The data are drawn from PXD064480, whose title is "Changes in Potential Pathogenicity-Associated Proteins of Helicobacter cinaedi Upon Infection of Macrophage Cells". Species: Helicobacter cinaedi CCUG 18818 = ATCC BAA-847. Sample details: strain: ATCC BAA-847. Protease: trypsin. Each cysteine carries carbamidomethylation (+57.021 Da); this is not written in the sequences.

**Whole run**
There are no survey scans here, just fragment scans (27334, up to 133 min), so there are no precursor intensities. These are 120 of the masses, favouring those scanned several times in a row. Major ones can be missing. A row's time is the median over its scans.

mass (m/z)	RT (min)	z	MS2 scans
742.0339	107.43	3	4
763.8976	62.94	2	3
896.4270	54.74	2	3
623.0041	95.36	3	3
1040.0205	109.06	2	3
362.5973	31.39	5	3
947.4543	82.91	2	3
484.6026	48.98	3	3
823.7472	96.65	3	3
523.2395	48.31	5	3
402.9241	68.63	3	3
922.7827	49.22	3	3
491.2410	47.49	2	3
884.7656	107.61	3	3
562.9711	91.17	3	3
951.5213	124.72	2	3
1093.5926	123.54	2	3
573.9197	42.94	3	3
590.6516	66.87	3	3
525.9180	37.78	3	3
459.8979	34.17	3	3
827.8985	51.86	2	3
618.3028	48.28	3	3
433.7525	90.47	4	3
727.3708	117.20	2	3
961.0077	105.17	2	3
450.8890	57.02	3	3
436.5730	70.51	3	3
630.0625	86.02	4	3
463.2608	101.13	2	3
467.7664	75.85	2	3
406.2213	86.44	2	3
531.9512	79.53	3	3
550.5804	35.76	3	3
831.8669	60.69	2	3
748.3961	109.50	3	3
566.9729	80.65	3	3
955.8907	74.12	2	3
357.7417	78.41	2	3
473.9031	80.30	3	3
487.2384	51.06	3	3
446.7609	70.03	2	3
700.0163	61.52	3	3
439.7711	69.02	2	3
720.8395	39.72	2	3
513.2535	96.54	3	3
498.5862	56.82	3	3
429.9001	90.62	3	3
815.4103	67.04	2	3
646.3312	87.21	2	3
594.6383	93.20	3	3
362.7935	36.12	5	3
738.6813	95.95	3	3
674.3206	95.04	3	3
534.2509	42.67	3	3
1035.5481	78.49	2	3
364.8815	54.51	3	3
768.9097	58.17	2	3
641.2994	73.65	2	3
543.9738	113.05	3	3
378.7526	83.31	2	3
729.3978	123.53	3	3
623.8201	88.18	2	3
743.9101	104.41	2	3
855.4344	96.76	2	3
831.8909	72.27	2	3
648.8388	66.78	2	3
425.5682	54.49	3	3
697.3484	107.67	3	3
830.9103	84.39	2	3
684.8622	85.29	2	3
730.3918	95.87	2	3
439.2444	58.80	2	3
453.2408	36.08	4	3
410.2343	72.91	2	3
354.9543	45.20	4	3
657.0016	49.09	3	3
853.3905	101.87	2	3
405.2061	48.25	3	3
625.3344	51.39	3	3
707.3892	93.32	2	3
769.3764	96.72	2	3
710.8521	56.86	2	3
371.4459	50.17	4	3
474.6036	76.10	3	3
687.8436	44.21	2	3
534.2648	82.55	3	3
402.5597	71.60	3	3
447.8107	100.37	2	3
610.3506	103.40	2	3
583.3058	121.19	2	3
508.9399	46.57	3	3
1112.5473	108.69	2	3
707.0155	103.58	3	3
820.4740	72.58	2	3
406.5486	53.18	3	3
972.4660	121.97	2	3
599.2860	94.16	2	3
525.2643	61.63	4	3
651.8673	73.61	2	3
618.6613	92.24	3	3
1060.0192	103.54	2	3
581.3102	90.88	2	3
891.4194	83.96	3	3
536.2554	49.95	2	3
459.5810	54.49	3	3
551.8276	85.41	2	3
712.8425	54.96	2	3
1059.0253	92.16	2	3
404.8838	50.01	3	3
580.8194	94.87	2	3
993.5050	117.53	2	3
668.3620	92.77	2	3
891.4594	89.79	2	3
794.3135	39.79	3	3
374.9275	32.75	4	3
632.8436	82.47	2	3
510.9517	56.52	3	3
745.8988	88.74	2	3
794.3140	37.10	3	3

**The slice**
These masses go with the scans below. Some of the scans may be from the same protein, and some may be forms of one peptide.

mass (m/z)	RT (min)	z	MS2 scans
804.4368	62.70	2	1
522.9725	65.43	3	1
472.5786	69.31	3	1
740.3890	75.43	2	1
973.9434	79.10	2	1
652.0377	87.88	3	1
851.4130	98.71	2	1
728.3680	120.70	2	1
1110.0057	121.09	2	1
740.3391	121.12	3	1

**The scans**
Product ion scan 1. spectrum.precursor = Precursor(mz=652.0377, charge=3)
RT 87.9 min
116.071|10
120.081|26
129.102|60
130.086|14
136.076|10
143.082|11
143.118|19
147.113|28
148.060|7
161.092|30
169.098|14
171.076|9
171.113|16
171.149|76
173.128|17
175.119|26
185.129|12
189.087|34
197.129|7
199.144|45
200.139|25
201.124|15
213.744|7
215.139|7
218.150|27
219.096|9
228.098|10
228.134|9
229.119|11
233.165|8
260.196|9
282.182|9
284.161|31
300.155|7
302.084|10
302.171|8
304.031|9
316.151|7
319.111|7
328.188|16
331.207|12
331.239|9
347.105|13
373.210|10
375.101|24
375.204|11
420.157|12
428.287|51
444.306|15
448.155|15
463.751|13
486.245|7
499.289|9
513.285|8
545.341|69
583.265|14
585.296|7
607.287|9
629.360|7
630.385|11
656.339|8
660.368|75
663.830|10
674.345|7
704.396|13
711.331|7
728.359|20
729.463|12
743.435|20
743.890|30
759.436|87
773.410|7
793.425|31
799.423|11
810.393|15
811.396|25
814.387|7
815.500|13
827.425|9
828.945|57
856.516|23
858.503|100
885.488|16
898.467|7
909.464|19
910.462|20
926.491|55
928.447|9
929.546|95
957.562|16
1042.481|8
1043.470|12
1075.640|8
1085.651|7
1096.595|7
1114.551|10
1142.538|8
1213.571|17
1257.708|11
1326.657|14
Peptide candidates: {"VVELKENNVAVVDTLGVR": "almost certain, 99%"}
Fragment matches: {"171.15": "a2", "175.12": "y1", "199.14": "b2", "316.15": "internal VDT", "328.19": "b3", "331.21": "y3", "463.75": "b8++", "513.29": "b9++", "545.34": "y5", "660.37": "y6", "759.44": "y7", "858.50": "y8", "909.46": "b8-NH3", "910.46": "b8-NH3 13C", "926.49": "b8", "929.55": "y9", "1096.60": "b10"}

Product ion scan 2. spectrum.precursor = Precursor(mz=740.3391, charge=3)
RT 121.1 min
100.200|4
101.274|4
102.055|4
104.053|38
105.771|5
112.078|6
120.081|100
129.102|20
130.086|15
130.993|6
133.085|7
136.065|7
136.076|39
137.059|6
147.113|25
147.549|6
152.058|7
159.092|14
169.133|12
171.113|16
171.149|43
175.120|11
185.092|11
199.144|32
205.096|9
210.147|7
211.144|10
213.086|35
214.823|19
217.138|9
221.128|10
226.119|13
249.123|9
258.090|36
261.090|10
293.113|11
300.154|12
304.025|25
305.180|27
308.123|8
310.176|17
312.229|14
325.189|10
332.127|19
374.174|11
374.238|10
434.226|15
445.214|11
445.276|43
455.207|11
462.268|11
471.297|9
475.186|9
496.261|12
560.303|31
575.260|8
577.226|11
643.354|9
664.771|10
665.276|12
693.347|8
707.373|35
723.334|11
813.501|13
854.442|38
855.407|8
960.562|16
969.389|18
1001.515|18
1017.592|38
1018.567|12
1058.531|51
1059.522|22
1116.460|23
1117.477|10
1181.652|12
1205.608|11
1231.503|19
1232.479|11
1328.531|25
Peptide candidates: {"VVLMEAFTPDFDDENWYK": "almost certain, 99%"}
Fragment matches: {"102.06": "Imm-E", "104.05": "Imm-M", "120.08": "Imm-F", "129.10": "y1-H2O", "130.09": "y1-NH3", "136.08": "Imm-Y", "147.11": "y1", "159.09": "Imm-W", "171.15": "a2", "199.14": "b2", "310.18": "y2", "312.23": "b3", "332.13": "internal MEA", "374.17": "internal LME", "445.21": "internal LMEA", "496.26": "y3", "643.35": "b6", "664.77": "y10++", "665.28": "y10++ 13C", "969.39": "y7", "1116.46": "y8", "1231.50": "y9", "1328.53": "y10"}

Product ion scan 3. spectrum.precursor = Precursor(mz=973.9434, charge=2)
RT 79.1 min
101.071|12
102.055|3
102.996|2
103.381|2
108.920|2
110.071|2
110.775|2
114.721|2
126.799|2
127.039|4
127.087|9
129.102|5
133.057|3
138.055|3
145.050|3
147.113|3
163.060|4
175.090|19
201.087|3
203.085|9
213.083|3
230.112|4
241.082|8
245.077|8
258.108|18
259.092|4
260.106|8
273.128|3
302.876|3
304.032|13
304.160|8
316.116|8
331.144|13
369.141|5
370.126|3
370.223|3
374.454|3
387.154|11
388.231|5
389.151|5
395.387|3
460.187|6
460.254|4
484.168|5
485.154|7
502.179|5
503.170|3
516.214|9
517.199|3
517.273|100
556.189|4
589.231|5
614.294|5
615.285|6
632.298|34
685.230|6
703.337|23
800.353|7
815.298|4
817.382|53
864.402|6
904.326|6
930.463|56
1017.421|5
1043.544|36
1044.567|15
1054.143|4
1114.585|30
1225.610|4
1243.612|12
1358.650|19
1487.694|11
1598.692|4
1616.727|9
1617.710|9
Peptide candidates: {"AMQEEDEALLNAN[Deamidated]GGVRE": "almost certain, 99%"}
Fragment matches: {"101.07": "Imm-Q", "102.06": "Imm-E", "175.09": "a2", "201.09": "internal EA", "203.09": "b2", "230.11": "internal QE-CO", "241.08": "internal EE-H2O", "245.08": "internal ED", "258.11": "internal QE", "259.09": "internal EE", "260.11": "internal MQ", "304.16": "y2", "316.12": "internal DEA", "331.14": "b3", "369.14": "internal QEE-H2O", "387.15": "internal QEE", "389.15": "internal MQE", "460.19": "b4", "460.25": "y4", "502.18": "internal QEED", "517.27": "y5", "589.23": "b5", "614.29": "y6-H2O", "632.30": "y6", "703.34": "y7", "800.35": "y8-NH3", "815.30": "b7-H2O", "817.38": "y8", "864.40": "y16-NH3++", "904.33": "b8", "930.46": "y9", "1017.42": "b9", "1043.54": "y10", "1114.59": "y11", "1225.61": "y12-H2O", "1243.61": "y12", "1358.65": "y13", "1487.69": "y14", "1616.73": "y15"}

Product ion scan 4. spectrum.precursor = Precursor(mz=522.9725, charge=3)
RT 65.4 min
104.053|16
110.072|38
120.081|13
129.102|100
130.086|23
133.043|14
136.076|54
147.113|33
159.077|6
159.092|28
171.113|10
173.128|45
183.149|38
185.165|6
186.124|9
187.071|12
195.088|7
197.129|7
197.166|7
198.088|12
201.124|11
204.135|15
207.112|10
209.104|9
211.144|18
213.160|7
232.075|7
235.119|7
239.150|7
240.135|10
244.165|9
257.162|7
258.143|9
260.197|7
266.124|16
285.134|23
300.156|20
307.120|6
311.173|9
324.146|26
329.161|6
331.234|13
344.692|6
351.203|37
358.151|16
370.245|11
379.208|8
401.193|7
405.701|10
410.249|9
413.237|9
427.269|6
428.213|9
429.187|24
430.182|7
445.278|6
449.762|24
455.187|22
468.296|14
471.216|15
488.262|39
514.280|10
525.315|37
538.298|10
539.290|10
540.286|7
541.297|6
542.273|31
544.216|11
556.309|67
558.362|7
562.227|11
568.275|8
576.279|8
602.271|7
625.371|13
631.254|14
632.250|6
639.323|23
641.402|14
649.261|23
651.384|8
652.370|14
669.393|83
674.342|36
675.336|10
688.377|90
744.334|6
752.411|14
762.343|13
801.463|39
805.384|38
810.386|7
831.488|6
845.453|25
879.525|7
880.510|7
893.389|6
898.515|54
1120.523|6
Peptide candidates: {"KQLGEIPLYGHALK": "almost certain, 99%"}
Fragment matches: {"110.07": "Imm-H", "129.10": "y1-H2O", "130.09": "y1-NH3", "136.08": "Imm-Y", "147.11": "y1", "239.15": "b2-H2O", "240.14": "b2-NH3", "257.16": "b2", "260.20": "y2", "266.12": "internal GHA", "300.16": "internal LGE", "331.23": "y3", "344.69": "y6++", "358.15": "internal YGH", "370.25": "b3", "379.21": "internal GHAL", "413.24": "internal LGEI", "427.27": "b4", "428.21": "internal QLGE", "429.19": "internal YGHA", "449.76": "y8++", "468.30": "y4", "525.32": "y5", "538.30": "b5-H2O", "556.31": "b5", "639.32": "internal PLYGHA", "641.40": "a6", "651.38": "b6-H2O", "652.37": "b6-NH3", "669.39": "b6", "688.38": "y6", "801.46": "y7", "879.53": "b8", "898.52": "y8"}

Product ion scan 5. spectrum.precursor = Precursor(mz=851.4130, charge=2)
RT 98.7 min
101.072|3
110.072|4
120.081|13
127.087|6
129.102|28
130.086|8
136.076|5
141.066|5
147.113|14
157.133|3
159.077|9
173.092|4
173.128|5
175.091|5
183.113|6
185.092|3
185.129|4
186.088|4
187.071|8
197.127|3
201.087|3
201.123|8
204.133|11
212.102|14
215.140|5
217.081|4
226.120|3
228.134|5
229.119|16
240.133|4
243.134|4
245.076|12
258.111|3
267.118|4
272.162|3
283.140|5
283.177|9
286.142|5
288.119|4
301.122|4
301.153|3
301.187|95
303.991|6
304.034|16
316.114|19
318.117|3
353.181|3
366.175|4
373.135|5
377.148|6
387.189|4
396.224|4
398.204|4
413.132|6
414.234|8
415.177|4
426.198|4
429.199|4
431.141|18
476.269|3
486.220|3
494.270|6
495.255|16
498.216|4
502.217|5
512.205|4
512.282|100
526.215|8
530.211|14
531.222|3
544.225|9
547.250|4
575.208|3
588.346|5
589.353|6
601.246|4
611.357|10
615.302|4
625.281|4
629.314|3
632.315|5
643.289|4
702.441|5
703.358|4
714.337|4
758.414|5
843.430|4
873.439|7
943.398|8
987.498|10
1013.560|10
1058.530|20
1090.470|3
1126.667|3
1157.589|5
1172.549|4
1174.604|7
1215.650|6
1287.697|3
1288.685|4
Peptide candidates: no reliable match

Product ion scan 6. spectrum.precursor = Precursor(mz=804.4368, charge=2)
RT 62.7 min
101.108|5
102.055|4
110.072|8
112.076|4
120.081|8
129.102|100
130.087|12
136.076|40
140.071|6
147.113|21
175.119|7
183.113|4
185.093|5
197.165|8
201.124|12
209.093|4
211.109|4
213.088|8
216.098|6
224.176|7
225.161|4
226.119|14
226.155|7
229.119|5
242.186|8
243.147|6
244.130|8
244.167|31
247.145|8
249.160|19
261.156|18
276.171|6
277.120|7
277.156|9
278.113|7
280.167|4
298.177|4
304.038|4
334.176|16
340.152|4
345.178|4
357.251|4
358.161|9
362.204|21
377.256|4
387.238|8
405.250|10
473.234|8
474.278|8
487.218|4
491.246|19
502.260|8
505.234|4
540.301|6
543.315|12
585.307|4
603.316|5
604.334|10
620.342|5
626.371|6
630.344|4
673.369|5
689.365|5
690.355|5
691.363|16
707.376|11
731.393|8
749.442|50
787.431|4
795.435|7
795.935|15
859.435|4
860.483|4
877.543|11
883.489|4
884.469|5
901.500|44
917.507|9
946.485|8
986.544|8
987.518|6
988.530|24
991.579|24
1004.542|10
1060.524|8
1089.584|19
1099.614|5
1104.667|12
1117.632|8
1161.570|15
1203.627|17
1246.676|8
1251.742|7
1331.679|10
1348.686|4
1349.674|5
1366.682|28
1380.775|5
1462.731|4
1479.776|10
Peptide candidates: {"KLYNTSPLSIETNK": "almost certain, 99%"}
Fragment matches: {"101.11": "a1", "102.06": "Imm-E", "129.10": "y1-H2O", "130.09": "y1-NH3", "136.08": "Imm-Y", "147.11": "y1", "183.11": "internal LS-H2O", "185.09": "internal SP", "201.12": "internal LS", "216.10": "internal NT", "224.18": "b2-H2O", "225.16": "b2-NH3", "242.19": "b2", "243.15": "y2-H2O", "244.13": "y2-NH3", "249.16": "internal LY-CO", "261.16": "y2", "277.16": "internal LY", "278.11": "internal YN", "280.17": "internal SPL-H2O", "298.18": "internal SPL", "345.18": "y3-NH3", "362.20": "y3", "377.26": "a3", "387.24": "b3-H2O", "405.25": "b3", "473.23": "y4-H2O", "491.25": "y4", "502.26": "b4-NH3", "540.30": "internal PLSIE", "603.32": "b5-NH3", "604.33": "y5", "620.34": "b5", "689.37": "b6-H2O", "690.36": "b6-NH3", "691.36": "y6", "707.38": "b6", "731.39": "b13++", "787.43": "y7-NH3", "795.44": "parent-H2O++", "795.94": "parent-NH3++", "883.49": "y8-H2O", "884.47": "y8-NH3", "901.50": "y8", "917.51": "b8", "986.54": "b9-H2O", "987.52": "b9-NH3", "988.53": "y9", "1004.54": "b9", "1089.58": "y10", "1099.61": "b10-H2O", "1117.63": "b10", "1203.63": "y11", "1246.68": "b11", "1348.69": "y12-H2O", "1349.67": "y12-NH3", "1366.68": "y12", "1462.73": "y13-NH3", "1479.78": "y13"}

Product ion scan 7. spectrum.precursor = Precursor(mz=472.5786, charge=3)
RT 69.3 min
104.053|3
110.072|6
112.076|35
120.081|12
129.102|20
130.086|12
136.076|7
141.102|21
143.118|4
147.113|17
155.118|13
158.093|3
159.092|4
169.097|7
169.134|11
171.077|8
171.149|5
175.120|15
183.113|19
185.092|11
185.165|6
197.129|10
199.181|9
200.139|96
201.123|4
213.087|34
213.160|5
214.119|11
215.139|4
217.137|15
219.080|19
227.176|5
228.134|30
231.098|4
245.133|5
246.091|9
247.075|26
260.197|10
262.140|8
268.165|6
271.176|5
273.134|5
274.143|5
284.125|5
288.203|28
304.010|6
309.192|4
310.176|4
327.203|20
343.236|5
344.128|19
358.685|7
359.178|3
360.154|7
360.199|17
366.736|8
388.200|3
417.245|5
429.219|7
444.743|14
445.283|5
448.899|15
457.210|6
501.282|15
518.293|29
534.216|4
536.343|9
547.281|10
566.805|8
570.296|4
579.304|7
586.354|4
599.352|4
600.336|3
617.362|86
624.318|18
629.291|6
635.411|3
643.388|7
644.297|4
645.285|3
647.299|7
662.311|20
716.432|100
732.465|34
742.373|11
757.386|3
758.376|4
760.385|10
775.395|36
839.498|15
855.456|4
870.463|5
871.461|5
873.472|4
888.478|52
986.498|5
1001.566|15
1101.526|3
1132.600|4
Peptide candidates: {"APDMILIDREDK": "almost certain, 99%"}
Fragment matches: {"104.05": "Imm-M", "129.10": "y1-H2O", "130.09": "y1-NH3", "141.10": "a2", "147.11": "y1", "169.10": "b2", "262.14": "y2", "274.14": "y4++", "284.13": "b3", "344.13": "internal PDM", "388.20": "y6++", "444.74": "y7++", "448.90": "y11+++", "457.21": "internal PDMI", "501.28": "y8++", "547.28": "y4", "566.81": "y9++", "570.30": "internal PDMIL", "624.32": "y10++", "644.30": "y5-H2O", "645.29": "y5-NH3", "662.31": "y5", "757.39": "y6-H2O", "758.38": "y6-NH3", "775.40": "y6", "870.46": "y7-H2O", "871.46": "y7-NH3", "888.48": "y7", "1001.57": "y8", "1132.60": "y9"}

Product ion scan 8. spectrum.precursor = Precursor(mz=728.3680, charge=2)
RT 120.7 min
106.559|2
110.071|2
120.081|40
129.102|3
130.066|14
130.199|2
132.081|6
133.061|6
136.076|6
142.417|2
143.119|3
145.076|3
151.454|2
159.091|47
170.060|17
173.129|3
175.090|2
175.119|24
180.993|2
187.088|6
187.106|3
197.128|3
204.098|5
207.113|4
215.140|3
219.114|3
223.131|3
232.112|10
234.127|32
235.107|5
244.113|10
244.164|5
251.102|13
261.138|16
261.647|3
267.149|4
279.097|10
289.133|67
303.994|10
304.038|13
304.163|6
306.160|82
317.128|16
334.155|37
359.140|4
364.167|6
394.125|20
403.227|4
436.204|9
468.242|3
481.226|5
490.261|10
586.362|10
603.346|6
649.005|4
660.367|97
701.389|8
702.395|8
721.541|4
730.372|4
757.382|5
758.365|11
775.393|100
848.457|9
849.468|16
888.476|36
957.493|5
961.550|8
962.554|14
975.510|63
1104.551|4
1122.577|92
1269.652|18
Peptide candidates: {"WFFSLN[Deamidated]GLSVER": "almost certain, 99%"}
Fragment matches: {"120.08": "Imm-F", "159.09": "Imm-W", "175.12": "y1", "187.11": "internal SV", "207.11": "internal FS-CO", "235.11": "internal FS", "304.16": "y2", "306.16": "a2", "334.16": "b2", "403.23": "y3", "481.23": "b3", "490.26": "y4", "603.35": "y5", "660.37": "y6", "757.38": "y7-H2O", "758.37": "y7-NH3", "775.39": "y7", "888.48": "y8", "957.49": "y9-H2O", "975.51": "y9", "1122.58": "y10", "1269.65": "y11"}

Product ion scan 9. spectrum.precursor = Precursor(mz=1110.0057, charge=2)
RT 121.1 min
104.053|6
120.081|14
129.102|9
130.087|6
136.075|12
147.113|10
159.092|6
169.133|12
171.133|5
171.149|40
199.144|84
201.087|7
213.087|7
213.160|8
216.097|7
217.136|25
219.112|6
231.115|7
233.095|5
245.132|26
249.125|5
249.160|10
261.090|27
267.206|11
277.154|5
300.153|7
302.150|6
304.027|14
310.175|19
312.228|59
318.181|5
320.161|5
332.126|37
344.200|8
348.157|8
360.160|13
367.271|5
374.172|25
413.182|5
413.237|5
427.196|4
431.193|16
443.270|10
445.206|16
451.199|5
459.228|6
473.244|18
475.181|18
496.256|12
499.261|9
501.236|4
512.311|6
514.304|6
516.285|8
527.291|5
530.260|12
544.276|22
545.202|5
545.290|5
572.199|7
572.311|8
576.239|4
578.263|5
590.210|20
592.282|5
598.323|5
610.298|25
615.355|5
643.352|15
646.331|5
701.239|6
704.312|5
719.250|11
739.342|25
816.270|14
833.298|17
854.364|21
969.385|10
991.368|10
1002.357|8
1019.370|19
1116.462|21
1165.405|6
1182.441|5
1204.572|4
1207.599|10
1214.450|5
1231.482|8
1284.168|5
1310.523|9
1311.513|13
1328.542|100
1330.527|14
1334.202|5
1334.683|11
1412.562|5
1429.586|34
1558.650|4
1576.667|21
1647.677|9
The same neutral mass as scan 2, at another charge and at about the same time. Recurring here: scan 2's b6, y1, y2, y3, y7, y8, y9 and y10.
Peptide candidates: {"VVLMEAFTPDFDDENWYK": "almost certain, 99%"}
Fragment matches: {"104.05": "Imm-M", "120.08": "Imm-F", "129.10": "y1-H2O", "130.09": "y1-NH3", "136.08": "Imm-Y", "147.11": "y1", "159.09": "Imm-W", "171.15": "a2", "199.14": "b2", "201.09": "internal EA", "213.09": "internal PD", "213.16": "internal VL", "217.14": "internal LM-CO", "219.11": "internal AF", "231.12": "internal FT-H2O", "233.10": "internal ME-CO", "245.13": "internal LM", "249.13": "internal FT", "261.09": "internal ME", "302.15": "internal AFT-H2O", "310.18": "y2", "312.23": "b3", "320.16": "internal AFT", "332.13": "internal MEA", "344.20": "internal VLM", "348.16": "internal EAF", "374.17": "internal LME", "443.27": "b4", "473.24": "internal VLME", "475.18": "internal PDFD", "496.26": "y3", "545.20": "internal DENW", "572.31": "b5", "590.21": "internal PDFDD", "610.30": "y4", "615.36": "a6", "643.35": "b6", "719.25": "internal PDFDDE", "739.34": "y5", "854.36": "y6", "969.39": "y7", "1116.46": "y8", "1214.45": "y9-NH3", "1231.48": "y9", "1310.52": "y10-H2O", "1311.51": "y10-NH3", "1328.54": "y10", "1412.56": "y11-NH3", "1429.59": "y11", "1558.65": "y12-H2O", "1576.67": "y12", "1647.68": "y13"}

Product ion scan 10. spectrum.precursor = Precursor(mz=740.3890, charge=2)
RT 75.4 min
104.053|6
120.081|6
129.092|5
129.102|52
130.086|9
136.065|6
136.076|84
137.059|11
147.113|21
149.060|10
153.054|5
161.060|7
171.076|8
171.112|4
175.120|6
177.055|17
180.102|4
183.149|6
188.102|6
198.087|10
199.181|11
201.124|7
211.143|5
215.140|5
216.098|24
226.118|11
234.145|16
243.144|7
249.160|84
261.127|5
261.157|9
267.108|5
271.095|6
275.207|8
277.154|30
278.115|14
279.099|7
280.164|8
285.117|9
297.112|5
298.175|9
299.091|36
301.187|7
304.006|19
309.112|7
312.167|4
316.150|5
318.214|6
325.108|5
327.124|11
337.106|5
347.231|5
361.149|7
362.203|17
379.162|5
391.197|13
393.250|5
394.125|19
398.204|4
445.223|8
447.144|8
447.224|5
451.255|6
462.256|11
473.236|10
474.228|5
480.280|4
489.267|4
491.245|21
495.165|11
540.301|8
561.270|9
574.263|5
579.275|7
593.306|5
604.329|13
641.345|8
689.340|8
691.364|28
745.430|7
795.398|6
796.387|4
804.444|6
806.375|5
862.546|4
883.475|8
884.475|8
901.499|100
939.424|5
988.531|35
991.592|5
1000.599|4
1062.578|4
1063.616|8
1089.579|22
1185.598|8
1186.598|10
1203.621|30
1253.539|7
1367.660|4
Compared with scan 6, the neutral mass is about 128.10 Da lighter. Shared peaks include scan 6's y3, y4, y5, y6, y8, y9, y10 and y11. Moved by the same mass: that scan's b3 to 277.15 (b2 here), b6 to 579.28 (b5 here).
Peptide candidates: {"LYNTSPLSIETNK": "almost certain, 99%"}
Fragment matches: {"129.10": "y1-H2O", "130.09": "y1-NH3", "136.08": "Imm-Y", "147.11": "y1", "183.15": "internal PL-CO", "188.10": "internal NT-CO", "198.09": "internal NT-H2O", "201.12": "internal LS", "211.14": "internal PL", "216.10": "internal NT", "243.14": "y2-H2O", "249.16": "a2", "261.16": "y2", "277.15": "b2", "278.12": "internal YN", "280.16": "internal SPL-H2O", "298.18": "internal SPL", "361.15": "internal YNT-H2O", "362.20": "y3", "379.16": "internal YNT", "391.20": "b3", "451.26": "y8++", "473.24": "y4-H2O", "491.25": "y4", "540.30": "internal PLSIE", "561.27": "b5-H2O", "579.28": "b5", "593.31": "y11-H2O++", "604.33": "y5", "691.36": "y6", "804.44": "y7", "884.48": "y8-NH3", "901.50": "y8", "988.53": "y9", "1089.58": "y10", "1186.60": "y11-NH3", "1203.62": "y11"}

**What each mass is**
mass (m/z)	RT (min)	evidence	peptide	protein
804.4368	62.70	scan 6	KLYNTSPLSIETNK	1-acyl-sn-glycerol-3-phosphate acyltransferase (A0AAI8QH63)
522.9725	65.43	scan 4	KQLGEIPLYGHALK	1-acyl-sn-glycerol-3-phosphate acyltransferase (A0AAI8QH63)
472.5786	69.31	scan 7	APDMILIDREDK	1-acyl-sn-glycerol-3-phosphate acyltransferase (A0AAI8QH63)
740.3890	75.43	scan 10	LYNTSPLSIETNK	1-acyl-sn-glycerol-3-phosphate acyltransferase (A0AAI8QH63)
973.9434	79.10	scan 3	AMQEEDEALLNAN[Deamidated]GGVRE	hypC
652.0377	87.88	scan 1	VVELKENNVAVVDTLGVR	hypC
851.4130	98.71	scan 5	unlabelled	-
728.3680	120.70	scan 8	WFFSLN[Deamidated]GLSVER	1-acyl-sn-glycerol-3-phosphate acyltransferase (A0AAI8QH63)
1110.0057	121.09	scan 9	VVLMEAFTPDFDDENWYK	1-acyl-sn-glycerol-3-phosphate acyltransferase (A0AAI8QH63)
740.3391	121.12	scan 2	VVLMEAFTPDFDDENWYK	1-acyl-sn-glycerol-3-phosphate acyltransferase (A0AAI8QH63)

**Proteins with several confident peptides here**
- Scans 1 and 3: 2 peptides of Hydrogenase assembly chaperone HypC/HupF (hypC, A0AAI8QGC3). These scans cover residues 9-26 and 73-90 of its 90 residues.
- Scans 2, 4, 6, 7, 8, 9 and 10: 6 peptides of 1-acyl-sn-glycerol-3-phosphate acyltransferase (HCBAA847_1242, A0AAI8QH63). These scans cover residues 43-54, 92-117, 180-193 and 196-213 of its 242 residues.